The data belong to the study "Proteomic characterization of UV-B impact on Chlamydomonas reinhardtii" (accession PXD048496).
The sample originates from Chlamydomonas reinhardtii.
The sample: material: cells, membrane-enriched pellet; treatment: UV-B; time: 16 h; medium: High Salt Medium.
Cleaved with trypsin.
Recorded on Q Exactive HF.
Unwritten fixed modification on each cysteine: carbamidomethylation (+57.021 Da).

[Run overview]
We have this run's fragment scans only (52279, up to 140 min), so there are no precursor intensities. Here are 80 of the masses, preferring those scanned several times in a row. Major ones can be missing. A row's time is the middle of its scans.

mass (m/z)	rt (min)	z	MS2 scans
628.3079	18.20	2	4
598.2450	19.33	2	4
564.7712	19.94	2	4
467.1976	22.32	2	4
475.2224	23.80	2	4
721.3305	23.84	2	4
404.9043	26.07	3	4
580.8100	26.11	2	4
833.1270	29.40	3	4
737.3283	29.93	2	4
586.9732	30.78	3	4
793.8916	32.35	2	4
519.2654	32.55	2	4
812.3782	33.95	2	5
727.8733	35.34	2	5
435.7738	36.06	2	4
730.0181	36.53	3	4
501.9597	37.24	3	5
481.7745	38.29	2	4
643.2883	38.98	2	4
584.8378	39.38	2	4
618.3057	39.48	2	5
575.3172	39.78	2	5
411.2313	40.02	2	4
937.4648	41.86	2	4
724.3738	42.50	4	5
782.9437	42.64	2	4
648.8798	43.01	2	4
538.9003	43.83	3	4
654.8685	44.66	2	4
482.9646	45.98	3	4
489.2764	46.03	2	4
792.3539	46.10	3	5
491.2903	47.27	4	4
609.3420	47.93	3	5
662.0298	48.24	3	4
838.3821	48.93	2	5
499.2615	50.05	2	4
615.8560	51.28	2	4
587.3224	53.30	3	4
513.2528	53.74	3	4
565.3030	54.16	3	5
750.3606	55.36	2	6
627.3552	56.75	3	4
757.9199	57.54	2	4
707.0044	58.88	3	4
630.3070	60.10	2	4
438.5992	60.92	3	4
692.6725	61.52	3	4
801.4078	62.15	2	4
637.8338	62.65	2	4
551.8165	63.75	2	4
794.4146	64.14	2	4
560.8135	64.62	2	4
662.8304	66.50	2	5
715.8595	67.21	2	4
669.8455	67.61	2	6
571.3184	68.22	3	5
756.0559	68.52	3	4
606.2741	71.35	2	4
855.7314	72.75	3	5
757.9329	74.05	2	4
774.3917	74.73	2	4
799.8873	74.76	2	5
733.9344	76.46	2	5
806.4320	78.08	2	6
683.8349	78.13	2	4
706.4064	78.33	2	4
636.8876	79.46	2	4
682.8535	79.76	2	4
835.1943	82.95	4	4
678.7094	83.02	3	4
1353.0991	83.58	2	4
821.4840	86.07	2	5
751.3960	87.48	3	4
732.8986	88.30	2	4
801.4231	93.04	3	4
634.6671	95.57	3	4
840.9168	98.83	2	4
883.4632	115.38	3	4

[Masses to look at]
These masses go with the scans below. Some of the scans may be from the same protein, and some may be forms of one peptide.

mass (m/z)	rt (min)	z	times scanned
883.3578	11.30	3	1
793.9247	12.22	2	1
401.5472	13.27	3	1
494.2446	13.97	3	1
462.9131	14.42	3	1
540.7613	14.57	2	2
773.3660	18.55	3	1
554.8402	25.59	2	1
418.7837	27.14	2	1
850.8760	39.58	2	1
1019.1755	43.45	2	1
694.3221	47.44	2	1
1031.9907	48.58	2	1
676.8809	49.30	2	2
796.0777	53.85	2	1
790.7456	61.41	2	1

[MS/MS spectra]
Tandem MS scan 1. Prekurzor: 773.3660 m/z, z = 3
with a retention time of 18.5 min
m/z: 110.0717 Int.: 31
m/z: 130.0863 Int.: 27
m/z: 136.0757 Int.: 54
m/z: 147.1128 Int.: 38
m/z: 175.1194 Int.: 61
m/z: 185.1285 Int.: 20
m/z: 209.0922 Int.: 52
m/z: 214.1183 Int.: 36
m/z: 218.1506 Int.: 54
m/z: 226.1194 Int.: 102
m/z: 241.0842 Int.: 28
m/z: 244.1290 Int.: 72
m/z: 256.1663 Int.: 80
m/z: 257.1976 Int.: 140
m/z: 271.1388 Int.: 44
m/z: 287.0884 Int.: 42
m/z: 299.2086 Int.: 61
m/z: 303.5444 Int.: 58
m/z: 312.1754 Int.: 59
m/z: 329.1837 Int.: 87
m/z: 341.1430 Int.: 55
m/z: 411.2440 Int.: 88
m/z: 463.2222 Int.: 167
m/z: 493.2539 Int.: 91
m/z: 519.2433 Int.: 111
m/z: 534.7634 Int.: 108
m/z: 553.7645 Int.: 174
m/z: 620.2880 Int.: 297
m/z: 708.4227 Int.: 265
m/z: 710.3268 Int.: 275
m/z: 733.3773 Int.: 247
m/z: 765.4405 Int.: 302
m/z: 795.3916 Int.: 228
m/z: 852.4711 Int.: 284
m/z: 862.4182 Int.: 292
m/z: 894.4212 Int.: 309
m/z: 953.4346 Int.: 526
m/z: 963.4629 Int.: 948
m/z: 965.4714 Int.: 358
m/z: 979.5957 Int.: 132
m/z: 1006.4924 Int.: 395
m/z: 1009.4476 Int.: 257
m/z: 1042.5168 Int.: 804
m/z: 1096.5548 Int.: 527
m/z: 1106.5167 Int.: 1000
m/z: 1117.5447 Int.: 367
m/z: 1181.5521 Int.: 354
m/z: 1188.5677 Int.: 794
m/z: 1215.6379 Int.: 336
Matched peaks: imm H at 110.0717; y1-NH3 at 130.0863; y1 at 147.1128; y2 at 218.1506; b2-H2O at 226.1194; b2 at 244.1290; internal LAA at 256.1663; b6-NH3²⁺ at 271.1388; y3-H2O at 329.1837; b4-NH3 at 341.1430; y5 at 519.2433; y6 at 620.2880; y7 at 733.3773; y8 at 862.4182; b9 at 953.4346; y9 at 963.4629; y11-CH4SO at 1117.5447; y11 at 1181.5521
Best match: DKGGLSEEHLAAM(ox)TEITGDEAK - probable, 90%
Source protein: Nucleolar protein 56 (CHLRE_12g525200v5, A0A2K3D4E7)

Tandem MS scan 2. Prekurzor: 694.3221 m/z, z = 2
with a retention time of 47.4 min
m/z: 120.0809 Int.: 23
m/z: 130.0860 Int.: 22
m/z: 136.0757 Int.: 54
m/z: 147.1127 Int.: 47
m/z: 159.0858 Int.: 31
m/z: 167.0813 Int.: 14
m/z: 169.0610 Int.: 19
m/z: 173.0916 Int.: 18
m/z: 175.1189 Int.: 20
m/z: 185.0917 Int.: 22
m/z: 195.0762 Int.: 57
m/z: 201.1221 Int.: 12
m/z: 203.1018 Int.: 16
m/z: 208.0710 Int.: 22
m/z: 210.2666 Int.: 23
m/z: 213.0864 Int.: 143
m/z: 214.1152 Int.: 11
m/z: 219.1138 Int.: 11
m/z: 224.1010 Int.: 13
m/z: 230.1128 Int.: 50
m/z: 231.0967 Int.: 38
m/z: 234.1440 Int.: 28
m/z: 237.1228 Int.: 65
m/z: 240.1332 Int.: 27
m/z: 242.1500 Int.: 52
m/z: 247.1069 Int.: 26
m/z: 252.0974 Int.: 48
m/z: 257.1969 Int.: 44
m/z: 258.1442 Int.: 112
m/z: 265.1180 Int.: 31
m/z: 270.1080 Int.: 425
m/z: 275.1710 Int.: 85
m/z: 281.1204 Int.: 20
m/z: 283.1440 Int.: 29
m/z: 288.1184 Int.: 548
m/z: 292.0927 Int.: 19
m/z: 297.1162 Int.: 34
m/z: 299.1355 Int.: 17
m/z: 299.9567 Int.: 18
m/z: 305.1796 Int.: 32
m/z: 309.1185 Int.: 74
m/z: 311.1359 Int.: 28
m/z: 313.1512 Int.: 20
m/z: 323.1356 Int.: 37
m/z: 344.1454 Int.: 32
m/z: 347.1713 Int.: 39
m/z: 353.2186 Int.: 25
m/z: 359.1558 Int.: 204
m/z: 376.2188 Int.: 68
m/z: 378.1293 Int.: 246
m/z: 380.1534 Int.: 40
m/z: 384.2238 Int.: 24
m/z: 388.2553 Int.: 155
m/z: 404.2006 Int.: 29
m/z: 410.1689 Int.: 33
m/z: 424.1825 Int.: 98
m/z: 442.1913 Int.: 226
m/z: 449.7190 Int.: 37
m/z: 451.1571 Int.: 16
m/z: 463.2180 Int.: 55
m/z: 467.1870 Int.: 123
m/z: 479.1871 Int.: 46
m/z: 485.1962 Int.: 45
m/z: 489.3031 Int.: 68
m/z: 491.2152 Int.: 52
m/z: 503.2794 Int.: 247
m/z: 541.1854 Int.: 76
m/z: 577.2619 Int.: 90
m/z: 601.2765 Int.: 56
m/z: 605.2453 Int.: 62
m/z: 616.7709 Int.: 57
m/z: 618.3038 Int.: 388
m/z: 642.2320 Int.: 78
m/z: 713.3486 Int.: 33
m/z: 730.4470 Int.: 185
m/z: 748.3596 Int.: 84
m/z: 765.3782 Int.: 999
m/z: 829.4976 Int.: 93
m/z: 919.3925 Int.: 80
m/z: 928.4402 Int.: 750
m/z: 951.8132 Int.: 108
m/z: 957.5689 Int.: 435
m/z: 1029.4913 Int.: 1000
Matched peaks: imm F at 120.0809; y1-NH3 at 130.0860; imm Y at 136.0757; y1 at 147.1127; internal AT at 173.0916; a2 at 203.1018; b2-H2O at 213.0864; internal TGA at 230.1128; b2 at 231.0967; internal TY-CO at 237.1228; internal LQ at 242.1500; internal TY-H2O at 247.1069; y2-NH3 at 258.1442; internal TY at 265.1180; b3-H2O at 270.1080; y2 at 275.1710; internal YF-CO at 283.1440; b3 at 288.1184; internal YF at 311.1359; internal DDL at 344.1454; b4 at 359.1558; internal FDD at 378.1293; y3 at 388.2553; b5-H2O at 442.1913; internal FDDL at 491.2152; y4 at 503.2794; y5-NH3 at 601.2765; y5 at 618.3038; y6 at 765.3782; y7 at 928.4402; y8 at 1029.4913
Best match: (fo)-TTGATYFDDLQK - probable, 90%
Source protein: Photosystem I reaction center subunit V, chloroplastic (PSAG, P14224)

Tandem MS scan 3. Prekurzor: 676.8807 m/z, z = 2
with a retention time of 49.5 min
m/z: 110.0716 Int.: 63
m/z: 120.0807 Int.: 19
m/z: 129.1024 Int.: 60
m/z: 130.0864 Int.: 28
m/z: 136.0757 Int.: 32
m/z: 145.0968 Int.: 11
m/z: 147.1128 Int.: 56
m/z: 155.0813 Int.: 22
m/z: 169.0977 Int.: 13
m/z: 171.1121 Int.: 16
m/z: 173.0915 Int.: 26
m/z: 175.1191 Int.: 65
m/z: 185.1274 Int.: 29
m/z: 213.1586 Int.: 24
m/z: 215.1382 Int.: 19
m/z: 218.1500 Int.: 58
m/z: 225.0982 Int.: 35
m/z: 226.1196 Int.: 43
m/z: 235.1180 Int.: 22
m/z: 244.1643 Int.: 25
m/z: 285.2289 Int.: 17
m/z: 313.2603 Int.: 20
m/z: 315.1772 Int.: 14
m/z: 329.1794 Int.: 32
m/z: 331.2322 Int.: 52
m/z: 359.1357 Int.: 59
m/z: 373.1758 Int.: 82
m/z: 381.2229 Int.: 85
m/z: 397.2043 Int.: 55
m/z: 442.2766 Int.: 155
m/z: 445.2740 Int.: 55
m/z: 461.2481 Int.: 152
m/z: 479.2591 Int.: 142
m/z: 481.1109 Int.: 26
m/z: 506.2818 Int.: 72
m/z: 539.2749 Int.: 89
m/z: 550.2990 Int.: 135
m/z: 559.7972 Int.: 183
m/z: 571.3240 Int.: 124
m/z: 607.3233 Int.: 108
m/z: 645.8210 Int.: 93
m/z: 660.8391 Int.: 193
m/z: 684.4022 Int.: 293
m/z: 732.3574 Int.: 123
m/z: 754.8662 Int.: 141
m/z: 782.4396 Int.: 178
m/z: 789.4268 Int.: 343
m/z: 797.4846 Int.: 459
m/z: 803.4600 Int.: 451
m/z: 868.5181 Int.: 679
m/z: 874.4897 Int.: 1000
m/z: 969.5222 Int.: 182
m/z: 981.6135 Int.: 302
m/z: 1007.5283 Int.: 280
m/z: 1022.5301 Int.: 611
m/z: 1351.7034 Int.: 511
Matched peaks: imm H at 110.0716; y1-H2O at 129.1024; y1-NH3 at 130.0864; y1 at 147.1128; internal LA at 185.1274; internal LT at 215.1382; y2 at 218.1500; internal SH at 225.0982; internal LTN at 329.1794; y3 at 331.2322; y4 at 445.2740; b4-H2O at 461.2481; b4 at 479.2591; y10²⁺ at 506.2818; b5 at 550.2990; b11-NH3²⁺ at 559.7972; b6 at 607.3233; b8-H2O at 789.4268; y8 at 803.4600; y9 at 874.4897; b10 at 1022.5301
Best match: (fo)-LISHAGSLTNLAK - probable, 90%
Source protein: Nucleolar protein 56 (CHLRE_12g525200v5, A0A2K3D4E7)

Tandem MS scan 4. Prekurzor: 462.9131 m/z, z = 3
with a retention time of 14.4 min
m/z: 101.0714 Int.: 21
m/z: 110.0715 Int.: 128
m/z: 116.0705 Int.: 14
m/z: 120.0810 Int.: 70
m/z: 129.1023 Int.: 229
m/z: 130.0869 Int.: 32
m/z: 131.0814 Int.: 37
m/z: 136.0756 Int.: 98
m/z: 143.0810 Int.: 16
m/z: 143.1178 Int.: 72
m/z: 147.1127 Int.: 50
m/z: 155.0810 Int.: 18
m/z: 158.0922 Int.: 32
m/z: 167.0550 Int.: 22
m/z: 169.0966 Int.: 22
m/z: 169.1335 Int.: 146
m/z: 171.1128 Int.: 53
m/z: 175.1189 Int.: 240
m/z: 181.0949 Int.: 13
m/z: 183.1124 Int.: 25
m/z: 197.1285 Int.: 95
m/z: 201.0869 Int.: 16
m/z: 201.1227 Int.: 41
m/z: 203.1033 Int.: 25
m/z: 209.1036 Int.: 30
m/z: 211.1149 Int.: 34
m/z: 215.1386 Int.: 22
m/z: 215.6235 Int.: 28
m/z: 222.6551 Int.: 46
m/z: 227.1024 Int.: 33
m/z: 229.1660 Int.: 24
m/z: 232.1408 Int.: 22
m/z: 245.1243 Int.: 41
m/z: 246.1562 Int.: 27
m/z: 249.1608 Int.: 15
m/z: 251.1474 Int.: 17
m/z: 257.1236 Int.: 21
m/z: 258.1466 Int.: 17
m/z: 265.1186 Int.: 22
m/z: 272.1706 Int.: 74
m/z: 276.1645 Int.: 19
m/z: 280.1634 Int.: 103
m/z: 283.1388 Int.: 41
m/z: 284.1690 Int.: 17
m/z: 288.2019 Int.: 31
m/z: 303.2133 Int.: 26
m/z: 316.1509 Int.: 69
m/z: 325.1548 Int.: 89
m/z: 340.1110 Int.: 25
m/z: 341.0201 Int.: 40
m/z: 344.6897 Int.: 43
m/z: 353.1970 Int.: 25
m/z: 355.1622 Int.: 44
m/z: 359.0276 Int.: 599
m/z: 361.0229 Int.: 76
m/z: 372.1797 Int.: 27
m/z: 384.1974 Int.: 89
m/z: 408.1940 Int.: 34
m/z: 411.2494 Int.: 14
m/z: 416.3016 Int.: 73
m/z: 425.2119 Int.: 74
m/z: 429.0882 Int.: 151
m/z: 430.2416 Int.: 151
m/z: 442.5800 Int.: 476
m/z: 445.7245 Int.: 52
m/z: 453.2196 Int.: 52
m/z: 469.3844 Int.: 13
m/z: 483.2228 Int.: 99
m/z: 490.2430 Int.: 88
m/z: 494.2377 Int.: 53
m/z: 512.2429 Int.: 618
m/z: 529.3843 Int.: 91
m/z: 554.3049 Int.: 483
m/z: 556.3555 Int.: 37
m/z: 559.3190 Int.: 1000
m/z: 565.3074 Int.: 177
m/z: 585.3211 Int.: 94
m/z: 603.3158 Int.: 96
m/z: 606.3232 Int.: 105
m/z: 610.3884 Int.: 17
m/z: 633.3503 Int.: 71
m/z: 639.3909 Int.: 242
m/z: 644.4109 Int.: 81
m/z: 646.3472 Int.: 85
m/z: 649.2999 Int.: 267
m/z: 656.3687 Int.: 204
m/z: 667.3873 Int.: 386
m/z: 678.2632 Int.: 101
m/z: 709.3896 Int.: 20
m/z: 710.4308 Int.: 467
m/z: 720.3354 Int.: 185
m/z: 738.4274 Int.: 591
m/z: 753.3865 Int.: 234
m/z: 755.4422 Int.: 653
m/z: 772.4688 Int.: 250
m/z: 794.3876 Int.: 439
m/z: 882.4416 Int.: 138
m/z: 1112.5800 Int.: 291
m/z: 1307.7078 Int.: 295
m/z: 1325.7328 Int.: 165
Matched peaks: imm Q at 101.0714; imm H at 110.0715; imm Y at 136.0756; y1-NH3 at 158.0922; y1 at 175.1189; y2-NH3 at 245.1243; y5-H2O²⁺ at 316.1509; y5²⁺ at 325.1548; b3 at 384.1974; y3 at 425.2119; y8²⁺ at 445.7245; y4-H2O at 494.2377; y4 at 512.2429; b5 at 554.3049; a6 at 639.3909; y5 at 649.2999; b6 at 667.3873; a7 at 710.4308; y6 at 720.3354; b7 at 738.4274
Best match: (fo)-RAQLGLAHSYSR - possible, 50%
Source protein: Nucleolar protein 56 (CHLRE_12g525200v5, A0A2K3D4E7), if the peptide is right

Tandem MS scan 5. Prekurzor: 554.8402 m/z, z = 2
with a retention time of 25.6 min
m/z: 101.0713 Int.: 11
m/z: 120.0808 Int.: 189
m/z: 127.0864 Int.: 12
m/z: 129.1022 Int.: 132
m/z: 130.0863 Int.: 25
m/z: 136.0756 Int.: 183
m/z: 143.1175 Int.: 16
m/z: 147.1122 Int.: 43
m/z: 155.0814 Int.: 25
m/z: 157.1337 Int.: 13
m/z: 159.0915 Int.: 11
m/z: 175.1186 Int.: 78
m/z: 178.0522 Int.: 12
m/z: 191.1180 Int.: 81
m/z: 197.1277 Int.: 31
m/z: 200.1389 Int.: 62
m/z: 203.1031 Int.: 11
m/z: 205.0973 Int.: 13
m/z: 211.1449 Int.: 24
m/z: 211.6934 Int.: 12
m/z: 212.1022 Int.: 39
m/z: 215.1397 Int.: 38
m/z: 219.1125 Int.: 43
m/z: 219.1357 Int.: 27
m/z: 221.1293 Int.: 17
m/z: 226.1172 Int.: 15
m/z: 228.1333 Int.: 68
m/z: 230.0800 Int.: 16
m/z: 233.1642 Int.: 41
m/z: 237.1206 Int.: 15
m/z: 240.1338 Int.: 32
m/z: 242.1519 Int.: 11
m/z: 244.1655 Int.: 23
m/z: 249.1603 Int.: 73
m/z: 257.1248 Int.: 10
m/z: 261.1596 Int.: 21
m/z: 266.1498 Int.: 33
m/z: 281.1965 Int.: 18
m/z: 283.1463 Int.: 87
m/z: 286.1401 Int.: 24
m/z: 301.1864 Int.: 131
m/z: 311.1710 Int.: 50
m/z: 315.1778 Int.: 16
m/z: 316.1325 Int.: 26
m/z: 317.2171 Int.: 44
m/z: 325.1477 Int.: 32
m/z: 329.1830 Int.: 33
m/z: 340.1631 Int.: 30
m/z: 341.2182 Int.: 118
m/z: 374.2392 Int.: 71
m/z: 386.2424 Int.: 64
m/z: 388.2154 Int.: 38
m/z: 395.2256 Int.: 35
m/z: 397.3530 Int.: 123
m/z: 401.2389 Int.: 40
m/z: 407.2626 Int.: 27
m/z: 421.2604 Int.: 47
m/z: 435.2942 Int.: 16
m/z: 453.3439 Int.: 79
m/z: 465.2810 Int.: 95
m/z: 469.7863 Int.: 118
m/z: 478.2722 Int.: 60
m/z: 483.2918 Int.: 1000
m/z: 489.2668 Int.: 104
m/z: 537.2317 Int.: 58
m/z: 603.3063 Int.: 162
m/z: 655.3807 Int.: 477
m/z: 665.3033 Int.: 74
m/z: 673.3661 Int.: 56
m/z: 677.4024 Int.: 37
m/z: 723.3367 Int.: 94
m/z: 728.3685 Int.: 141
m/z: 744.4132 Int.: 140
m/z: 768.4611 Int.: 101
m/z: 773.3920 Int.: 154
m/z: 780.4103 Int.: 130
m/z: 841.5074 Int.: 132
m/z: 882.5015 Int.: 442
Matched peaks: y1-H2O at 129.1022; y1-NH3 at 130.0863; y1 at 147.1122; y2-H2O at 200.1389; internal PAA at 240.1338; y5²⁺ at 242.1519; internal APP at 266.1498; internal NIT-H2O at 311.1710; internal NIT at 329.1830; b3 at 341.2182; y4 at 386.2424; y5 at 483.2918; y7 at 655.3807; y8 at 768.4611; y9 at 882.5015
Best match: LINITAPPAAK - confident, 99%
Source protein: Plastid lipid-associated protein/fibrillin conserved domain-containing protein (CHLRE_03g188650v5, A0A2K3DY62)

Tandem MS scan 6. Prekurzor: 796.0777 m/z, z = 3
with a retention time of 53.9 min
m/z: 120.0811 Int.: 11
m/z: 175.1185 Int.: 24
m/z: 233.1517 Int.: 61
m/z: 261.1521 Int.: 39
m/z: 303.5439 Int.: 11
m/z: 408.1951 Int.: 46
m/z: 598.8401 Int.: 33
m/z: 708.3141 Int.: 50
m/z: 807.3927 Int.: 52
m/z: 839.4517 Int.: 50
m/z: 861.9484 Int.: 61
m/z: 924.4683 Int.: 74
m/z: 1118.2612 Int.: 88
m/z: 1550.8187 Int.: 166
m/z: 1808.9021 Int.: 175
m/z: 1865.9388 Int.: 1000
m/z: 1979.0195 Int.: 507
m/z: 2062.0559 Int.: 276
Matched peaks: imm F at 120.0811; y1 at 175.1185; b3 at 408.1951; y10²⁺ at 598.8401; y17-H2O²⁺ at 924.4683; y13 at 1550.8187; y16 at 1808.9021; y17 at 1865.9388; y18 at 1979.0195; y19-CH4SO at 2062.0559
Best match: FIM(ox)IGSGNPQEGELRPQLLDR - probable, 90%
Source protein: Mg-protoporphyrin IX chelatase (CHLRE_12g510800v5, A8IKQ6)

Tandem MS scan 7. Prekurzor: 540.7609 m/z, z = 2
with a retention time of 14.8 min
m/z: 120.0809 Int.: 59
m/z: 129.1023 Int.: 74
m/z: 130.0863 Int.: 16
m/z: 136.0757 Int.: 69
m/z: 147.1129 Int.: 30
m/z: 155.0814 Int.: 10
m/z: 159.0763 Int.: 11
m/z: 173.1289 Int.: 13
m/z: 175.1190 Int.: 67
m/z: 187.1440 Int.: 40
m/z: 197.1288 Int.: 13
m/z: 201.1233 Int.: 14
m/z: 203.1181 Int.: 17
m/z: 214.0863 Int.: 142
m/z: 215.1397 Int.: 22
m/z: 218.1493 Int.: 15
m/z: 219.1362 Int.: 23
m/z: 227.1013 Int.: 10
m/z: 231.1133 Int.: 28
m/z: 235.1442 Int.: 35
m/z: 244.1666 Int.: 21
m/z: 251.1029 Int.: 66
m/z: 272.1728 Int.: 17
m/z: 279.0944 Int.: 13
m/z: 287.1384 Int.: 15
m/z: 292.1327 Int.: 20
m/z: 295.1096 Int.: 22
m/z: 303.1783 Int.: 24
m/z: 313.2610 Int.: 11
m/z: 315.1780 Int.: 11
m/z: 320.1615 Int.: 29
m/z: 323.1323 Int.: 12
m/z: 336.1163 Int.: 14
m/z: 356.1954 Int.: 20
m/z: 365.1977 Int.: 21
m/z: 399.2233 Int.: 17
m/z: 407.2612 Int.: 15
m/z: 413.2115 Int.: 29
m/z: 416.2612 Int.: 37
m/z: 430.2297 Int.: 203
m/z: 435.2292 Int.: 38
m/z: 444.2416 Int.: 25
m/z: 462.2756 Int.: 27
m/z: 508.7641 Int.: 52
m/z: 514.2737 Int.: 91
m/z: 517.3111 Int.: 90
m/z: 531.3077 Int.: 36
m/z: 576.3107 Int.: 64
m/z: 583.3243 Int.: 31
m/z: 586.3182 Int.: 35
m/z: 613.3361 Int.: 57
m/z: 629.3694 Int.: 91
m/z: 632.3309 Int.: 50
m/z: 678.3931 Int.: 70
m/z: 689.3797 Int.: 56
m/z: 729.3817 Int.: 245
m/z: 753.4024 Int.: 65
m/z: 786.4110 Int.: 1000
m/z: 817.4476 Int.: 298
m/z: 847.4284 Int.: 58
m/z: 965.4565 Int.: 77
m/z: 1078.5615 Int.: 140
Matched peaks: imm F at 120.0809; internal GP at 155.0814; y1 at 175.1190; internal TL-CO at 187.1440; internal TL-H2O at 197.1288; internal TL at 215.1397; b2-CH4SO at 231.1133; b2 at 295.1096; y2 at 303.1783; y6-H2O²⁺ at 356.1954; y6²⁺ at 365.1977; y3 at 416.2612; precursor-CH4SO²⁺ at 508.7641; y4 at 517.3111; y5 at 632.3309; y6 at 729.3817; y7 at 786.4110
Best match: FM(ox)GPDTLQR - confident, 99%
Source protein: Mg-protoporphyrin IX chelatase (CHLRE_12g510800v5, A8IKQ6)

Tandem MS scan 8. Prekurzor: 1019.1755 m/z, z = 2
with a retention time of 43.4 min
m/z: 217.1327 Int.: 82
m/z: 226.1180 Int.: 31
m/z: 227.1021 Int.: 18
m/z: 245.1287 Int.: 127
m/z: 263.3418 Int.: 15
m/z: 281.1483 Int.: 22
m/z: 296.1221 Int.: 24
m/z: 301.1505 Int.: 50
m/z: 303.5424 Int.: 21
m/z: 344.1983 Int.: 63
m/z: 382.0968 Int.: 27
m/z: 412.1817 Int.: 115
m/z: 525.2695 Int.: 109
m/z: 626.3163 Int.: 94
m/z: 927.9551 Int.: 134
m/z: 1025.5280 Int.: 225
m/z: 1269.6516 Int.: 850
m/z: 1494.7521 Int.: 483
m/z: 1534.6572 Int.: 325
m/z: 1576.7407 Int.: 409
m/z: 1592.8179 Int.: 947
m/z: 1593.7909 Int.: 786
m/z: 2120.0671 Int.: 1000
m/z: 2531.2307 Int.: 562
Matched peaks: none made
Best match: no reliable match

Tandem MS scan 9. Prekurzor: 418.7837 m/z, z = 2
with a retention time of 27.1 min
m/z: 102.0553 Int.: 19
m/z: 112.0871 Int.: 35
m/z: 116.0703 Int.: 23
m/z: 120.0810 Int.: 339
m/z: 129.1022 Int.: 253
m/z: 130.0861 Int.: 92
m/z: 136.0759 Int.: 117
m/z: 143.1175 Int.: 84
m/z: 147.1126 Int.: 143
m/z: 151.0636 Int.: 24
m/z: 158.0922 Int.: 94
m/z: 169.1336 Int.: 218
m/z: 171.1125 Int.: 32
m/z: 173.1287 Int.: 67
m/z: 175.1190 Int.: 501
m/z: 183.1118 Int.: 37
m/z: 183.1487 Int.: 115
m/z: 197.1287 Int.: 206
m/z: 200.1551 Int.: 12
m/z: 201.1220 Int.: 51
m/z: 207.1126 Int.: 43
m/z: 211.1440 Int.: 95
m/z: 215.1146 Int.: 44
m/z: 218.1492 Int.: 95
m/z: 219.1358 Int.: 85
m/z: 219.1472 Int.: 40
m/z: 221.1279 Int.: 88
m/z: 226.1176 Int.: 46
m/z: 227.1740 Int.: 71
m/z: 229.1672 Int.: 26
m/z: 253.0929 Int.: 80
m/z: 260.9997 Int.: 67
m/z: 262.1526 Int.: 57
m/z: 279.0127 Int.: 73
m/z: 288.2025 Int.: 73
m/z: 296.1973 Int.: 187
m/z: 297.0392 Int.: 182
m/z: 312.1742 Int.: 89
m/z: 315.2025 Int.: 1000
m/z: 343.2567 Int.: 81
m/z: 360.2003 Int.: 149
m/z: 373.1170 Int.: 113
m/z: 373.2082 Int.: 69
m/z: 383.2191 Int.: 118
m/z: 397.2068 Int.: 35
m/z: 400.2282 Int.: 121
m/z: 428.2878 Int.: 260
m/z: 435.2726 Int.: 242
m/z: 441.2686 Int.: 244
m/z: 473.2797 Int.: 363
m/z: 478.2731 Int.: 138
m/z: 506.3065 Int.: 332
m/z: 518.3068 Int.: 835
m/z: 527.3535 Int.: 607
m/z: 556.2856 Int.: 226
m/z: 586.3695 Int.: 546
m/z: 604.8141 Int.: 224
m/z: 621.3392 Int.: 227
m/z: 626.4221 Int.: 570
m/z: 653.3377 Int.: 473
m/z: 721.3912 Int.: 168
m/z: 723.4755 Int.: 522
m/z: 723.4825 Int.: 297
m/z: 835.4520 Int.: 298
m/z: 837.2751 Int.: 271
Matched peaks: y1-H2O at 129.1022; y1-NH3 at 130.0861; y1 at 147.1126; a2 at 183.1487; y2-NH3 at 201.1220; b2 at 211.1440; y2 at 218.1492; internal PVV at 296.1973; y3 at 315.2025; y4 at 428.2878; y5 at 527.3535; y6 at 626.4221; y7 at 723.4755
Best match: LPVVLPAK - confident, 99%
Source protein: CBM20 domain-containing protein (CHLRE_09g394547v5, A0A2K3DEF9)

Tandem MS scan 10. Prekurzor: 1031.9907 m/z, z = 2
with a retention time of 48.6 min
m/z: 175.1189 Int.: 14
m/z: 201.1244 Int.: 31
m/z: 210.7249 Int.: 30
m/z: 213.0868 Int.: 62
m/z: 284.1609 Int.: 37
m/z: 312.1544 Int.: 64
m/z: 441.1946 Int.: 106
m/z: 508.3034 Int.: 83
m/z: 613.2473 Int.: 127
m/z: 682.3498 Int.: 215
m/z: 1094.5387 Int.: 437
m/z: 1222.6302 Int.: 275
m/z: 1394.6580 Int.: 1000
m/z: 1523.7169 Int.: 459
Matched peaks: y1 at 175.1189; a2 at 201.1244; internal PD at 213.0868; internal PDV at 312.1544; b4 at 441.1946; internal PDVEGD at 613.2473; y6 at 682.3498; y10 at 1094.5387; y11 at 1222.6302; y13 at 1394.6580; y14 at 1523.7169
Best match: DLPDVEGDQANNISTFATR - probable, 90%
Source protein: Homogentisate solanesyltransferase, chloroplastic (HST, A1JHN0)

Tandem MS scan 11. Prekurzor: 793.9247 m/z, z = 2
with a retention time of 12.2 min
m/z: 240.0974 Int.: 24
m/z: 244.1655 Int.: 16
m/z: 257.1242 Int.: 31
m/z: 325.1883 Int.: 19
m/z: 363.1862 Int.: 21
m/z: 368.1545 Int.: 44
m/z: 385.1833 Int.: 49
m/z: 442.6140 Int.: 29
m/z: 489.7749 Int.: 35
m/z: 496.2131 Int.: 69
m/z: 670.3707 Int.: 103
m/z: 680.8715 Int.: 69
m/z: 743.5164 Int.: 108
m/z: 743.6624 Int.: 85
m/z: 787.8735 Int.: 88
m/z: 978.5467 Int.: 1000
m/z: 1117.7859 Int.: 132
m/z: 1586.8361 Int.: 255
Matched peaks: b2 at 240.0974; y2 at 244.1655; internal QQ at 257.1242; b3 at 368.1545; internal QQQ at 385.1833; y8²⁺ at 489.7749; b4 at 496.2131; y8 at 978.5467; precursor at 1586.8361
Best match: (pyro)-QQQQLPQQRPQPK - probable, 90%
Source protein: Uncharacterized protein (CHLRE_07g323450v5, A0A2K3DJ67)

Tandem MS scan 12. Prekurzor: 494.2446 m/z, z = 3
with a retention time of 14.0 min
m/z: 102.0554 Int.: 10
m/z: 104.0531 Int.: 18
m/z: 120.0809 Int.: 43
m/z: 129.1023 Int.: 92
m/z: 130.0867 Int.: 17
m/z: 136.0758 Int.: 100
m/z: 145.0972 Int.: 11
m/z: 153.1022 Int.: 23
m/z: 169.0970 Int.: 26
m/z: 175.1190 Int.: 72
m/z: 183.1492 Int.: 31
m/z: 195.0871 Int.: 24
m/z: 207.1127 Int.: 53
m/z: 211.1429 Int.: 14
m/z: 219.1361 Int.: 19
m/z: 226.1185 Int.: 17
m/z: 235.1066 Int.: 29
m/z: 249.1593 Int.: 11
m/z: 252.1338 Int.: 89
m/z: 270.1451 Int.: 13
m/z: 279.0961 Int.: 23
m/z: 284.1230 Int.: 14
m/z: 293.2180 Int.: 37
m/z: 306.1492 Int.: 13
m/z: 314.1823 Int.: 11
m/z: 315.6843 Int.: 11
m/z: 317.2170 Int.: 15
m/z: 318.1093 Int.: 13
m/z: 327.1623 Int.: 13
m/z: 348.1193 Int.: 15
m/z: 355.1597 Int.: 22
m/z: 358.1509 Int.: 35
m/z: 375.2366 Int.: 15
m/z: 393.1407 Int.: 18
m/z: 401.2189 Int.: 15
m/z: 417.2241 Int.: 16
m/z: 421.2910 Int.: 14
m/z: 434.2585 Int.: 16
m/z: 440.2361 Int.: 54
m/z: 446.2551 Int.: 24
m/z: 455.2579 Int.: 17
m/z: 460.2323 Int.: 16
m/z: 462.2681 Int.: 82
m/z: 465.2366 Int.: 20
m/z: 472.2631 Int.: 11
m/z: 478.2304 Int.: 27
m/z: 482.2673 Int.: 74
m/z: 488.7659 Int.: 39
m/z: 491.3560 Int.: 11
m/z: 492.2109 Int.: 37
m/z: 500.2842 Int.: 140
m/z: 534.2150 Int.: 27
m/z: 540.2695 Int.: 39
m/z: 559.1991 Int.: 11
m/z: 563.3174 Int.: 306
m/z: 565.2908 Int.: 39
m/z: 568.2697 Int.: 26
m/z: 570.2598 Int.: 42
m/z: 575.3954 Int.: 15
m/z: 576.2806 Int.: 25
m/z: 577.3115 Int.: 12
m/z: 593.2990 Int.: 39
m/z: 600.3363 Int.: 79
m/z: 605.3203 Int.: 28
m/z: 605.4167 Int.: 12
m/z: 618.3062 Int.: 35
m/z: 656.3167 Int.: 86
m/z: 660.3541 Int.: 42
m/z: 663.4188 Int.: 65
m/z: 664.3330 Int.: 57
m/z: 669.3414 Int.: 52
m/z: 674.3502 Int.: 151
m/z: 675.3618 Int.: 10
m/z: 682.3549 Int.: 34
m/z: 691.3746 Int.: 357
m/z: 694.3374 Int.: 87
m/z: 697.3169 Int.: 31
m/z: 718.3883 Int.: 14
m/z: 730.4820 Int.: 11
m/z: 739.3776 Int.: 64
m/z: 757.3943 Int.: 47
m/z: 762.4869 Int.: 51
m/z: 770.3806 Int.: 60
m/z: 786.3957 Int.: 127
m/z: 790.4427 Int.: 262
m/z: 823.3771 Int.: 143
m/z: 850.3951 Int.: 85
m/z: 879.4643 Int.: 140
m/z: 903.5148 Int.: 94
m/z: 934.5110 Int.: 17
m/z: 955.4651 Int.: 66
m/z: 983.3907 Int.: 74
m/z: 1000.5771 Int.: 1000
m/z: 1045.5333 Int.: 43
Matched peaks: imm E at 102.0554; imm M at 104.0531; y1-H2O at 129.1023; y1-NH3 at 130.0867; b2-NH3 at 226.1185; b3 at 314.1823; y3 at 317.2170; b4 at 401.2189; y4 at 446.2551; b5-H2O at 482.2673; b5 at 500.2842; y5-NH3 at 576.2806; y5 at 593.2990; y6-CH4SO at 600.3363; y6 at 664.3330; y8-CH4SO at 786.3957; y8 at 850.3951
Best match: KNASVMGEAM(ox)EAVK - probable, 90%
Source protein: Nucleolar protein 56 (CHLRE_12g525200v5, A0A2K3D4E7)

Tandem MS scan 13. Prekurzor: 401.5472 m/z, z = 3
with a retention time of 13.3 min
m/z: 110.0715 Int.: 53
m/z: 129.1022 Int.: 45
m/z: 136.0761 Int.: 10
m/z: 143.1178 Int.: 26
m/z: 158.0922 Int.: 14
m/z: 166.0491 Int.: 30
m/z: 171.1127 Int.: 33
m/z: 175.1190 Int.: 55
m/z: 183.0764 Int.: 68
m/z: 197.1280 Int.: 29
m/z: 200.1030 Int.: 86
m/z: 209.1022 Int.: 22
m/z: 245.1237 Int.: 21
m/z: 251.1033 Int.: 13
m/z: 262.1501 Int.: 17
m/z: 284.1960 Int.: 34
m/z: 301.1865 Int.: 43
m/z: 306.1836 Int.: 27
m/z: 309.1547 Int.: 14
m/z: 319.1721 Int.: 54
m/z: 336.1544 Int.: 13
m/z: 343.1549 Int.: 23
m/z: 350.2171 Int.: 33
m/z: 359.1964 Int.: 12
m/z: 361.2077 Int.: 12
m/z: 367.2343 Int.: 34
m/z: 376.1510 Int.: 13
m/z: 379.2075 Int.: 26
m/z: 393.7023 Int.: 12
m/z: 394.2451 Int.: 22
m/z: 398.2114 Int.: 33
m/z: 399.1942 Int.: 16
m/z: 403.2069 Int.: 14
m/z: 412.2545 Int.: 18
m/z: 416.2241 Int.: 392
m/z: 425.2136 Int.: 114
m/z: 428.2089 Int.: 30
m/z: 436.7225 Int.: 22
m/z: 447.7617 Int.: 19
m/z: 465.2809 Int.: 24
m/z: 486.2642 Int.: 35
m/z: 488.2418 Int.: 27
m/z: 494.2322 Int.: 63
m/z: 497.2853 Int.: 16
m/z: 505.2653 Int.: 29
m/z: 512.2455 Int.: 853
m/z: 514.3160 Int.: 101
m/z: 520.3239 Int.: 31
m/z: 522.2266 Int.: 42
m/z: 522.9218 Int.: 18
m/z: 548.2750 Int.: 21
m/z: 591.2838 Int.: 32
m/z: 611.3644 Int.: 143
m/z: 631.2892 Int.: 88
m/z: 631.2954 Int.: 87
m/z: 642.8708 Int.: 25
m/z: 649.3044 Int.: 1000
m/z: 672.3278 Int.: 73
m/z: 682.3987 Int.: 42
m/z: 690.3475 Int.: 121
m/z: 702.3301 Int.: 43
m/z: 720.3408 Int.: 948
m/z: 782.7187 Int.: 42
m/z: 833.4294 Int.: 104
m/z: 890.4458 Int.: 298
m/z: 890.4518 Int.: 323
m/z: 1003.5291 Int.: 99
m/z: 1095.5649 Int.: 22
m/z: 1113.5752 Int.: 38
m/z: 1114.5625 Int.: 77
Matched peaks: imm H at 110.0715; imm Y at 136.0761; internal LG-CO at 143.1178; y1-NH3 at 158.0922; internal LG at 171.1127; y1 at 175.1190; b2-NH3 at 183.0764; b2 at 200.1030; internal AH at 209.1022; y2-NH3 at 245.1237; internal SY at 251.1033; y2 at 262.1501; internal LGL at 284.1960; internal GLAH at 379.2075; internal QLGL at 412.2545; y3 at 425.2136; y8-H2O²⁺ at 436.7225; b5-H2O at 465.2809; y4-H2O at 494.2322; y4 at 512.2455; y5-H2O at 631.2954; y5 at 649.3044; y6-H2O at 702.3301; y6 at 720.3408; y7 at 833.4294; y8 at 890.4458; y9 at 1003.5291; y10-H2O at 1113.5752; y10-NH3 at 1114.5625
Best match: AQLGLAHSYSR - confident, 99%
Source protein: Nucleolar protein 56 (CHLRE_12g525200v5, A0A2K3D4E7)

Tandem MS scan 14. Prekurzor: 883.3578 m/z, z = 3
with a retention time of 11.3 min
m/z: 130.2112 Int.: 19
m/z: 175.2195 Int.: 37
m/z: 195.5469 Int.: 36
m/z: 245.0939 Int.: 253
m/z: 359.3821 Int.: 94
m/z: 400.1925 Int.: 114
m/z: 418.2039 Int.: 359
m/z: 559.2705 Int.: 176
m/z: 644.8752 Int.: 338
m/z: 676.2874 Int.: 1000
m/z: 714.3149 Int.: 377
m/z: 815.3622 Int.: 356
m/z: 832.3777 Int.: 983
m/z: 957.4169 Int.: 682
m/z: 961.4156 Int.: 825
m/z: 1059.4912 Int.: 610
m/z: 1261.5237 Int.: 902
Matched peaks: b4 at 400.1925; y4 at 418.2039; y6 at 676.2874; b7 at 714.3149; y8 at 832.3777; y9 at 961.4156; y13 at 1261.5237
Best match: GRADQADQDADEDGGGEEGVEEGGER - probable, 90%
Source protein: PUM-HD domain-containing protein (CHLRE_12g528950v5, A0A2K3D4N6)

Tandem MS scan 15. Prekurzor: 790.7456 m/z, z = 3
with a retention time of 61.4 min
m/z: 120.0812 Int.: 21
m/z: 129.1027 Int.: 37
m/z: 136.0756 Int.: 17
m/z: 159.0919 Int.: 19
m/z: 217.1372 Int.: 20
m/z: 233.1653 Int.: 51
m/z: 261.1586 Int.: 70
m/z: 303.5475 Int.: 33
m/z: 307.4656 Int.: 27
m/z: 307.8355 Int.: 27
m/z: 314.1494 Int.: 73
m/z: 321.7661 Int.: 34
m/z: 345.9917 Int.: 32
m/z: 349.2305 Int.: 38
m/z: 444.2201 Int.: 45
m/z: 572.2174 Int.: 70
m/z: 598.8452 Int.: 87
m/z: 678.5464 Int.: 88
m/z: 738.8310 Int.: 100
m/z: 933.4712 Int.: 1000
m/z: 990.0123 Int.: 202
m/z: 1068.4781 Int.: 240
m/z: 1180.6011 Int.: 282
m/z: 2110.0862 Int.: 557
Matched peaks: imm F at 120.0812; a2 at 233.1653; b2 at 261.1586; y10²⁺ at 598.8452; y17²⁺ at 933.4712; y18²⁺ at 990.0123; y19 at 2110.0862
Best match: FIMIGSGNPQEGELRPQLLDR - possible, 60%
Source protein: Mg-protoporphyrin IX chelatase (CHLRE_12g510800v5, A8IKQ6), if the peptide is right

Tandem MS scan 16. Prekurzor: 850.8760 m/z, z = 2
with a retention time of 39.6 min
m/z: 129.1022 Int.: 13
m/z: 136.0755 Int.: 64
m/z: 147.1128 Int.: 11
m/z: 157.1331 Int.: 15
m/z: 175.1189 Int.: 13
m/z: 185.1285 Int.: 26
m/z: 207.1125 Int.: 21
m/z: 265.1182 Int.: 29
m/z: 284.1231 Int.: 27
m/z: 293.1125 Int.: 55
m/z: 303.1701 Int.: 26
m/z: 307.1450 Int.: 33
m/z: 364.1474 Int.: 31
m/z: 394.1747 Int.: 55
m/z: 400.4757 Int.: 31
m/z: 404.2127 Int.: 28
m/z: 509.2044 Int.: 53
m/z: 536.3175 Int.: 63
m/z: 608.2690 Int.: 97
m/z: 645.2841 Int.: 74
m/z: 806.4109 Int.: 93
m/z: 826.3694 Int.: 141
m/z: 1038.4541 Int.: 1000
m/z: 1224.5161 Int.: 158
Matched peaks: y1-H2O at 129.1022; imm Y at 136.0755; y1 at 147.1128; a2 at 157.1331; b2 at 185.1285; internal YE-CO at 265.1182; internal ADP at 284.1231; internal YE at 293.1125; y2 at 307.1450; internal AYE at 364.1474; y3 at 394.1747; y4 at 509.2044; y5 at 608.2690; b6-H2O at 645.2841; y7 at 826.3694; y9 at 1038.4541; y11 at 1224.5161
Best match: LAYEADPDAFVDSCK - confident, 99%
Source protein: Mg-protoporphyrin IX chelatase (CHLRE_12g510800v5, A8IKQ6)

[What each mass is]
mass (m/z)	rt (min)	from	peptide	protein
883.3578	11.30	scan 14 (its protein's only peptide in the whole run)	GRADQADQDADEDGGGEEGVEEGGER	PUM-HD domain-containing protein (A0A2K3D4N6) (rests on one peptide)
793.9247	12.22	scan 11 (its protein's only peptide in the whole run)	(pyro)-QQQQLPQQRPQPK	Uncharacterized protein (A0A2K3DJ67) (rests on one peptide)
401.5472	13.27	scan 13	AQLGLAHSYSR	Nucleolar protein 56 (A0A2K3D4E7)
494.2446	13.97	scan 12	KNASVMGEAM(ox)EAVK	Nucleolar protein 56 (A0A2K3D4E7)
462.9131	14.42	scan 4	(fo)-RAQLGLAHSYSR (only a guess)	Nucleolar protein 56 (A0A2K3D4E7), if the peptide is right
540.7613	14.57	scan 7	FM(ox)GPDTLQR	Mg-protoporphyrin IX chelatase (A8IKQ6)
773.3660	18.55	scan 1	DKGGLSEEHLAAM(ox)TEITGDEAK	Nucleolar protein 56 (A0A2K3D4E7)
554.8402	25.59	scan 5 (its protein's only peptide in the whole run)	LINITAPPAAK	Plastid lipid-associated protein/fibrillin conserved domain-containing protein (A0A2K3DY62) (rests on one peptide)
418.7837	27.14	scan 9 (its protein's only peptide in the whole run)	LPVVLPAK	CBM20 domain-containing protein (A0A2K3DEF9) (rests on one peptide)
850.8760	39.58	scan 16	LAYEADPDAFVDSCK	Mg-protoporphyrin IX chelatase (A8IKQ6)
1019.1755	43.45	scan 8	unlabelled	-
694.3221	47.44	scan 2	(fo)-TTGATYFDDLQK	PSAG
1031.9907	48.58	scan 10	DLPDVEGDQANNISTFATR	HST
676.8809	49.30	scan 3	(fo)-LISHAGSLTNLAK	Nucleolar protein 56 (A0A2K3D4E7)
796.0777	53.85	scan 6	FIM(ox)IGSGNPQEGELRPQLLDR	Mg-protoporphyrin IX chelatase (A8IKQ6)
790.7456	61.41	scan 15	FIMIGSGNPQEGELRPQLLDR (uncertain)	Mg-protoporphyrin IX chelatase (A8IKQ6), if the peptide is right

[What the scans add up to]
- Scans 1, 3, 12 and 13: 4 peptides of Nucleolar protein 56 (CHLRE_12g525200v5, A0A2K3D4E7). These scans cover residues 146-156, 221-242, 310-322 and 418-431 of its 503 residues. Scan 4 may belong here too.
- Scans 6, 7 and 16: 3 peptides of Mg-protoporphyrin IX chelatase (CHLRE_12g510800v5, A8IKQ6). These scans cover residues 112-120, 218-238 and 262-276 of its 425 residues. Scan 15 may belong here too.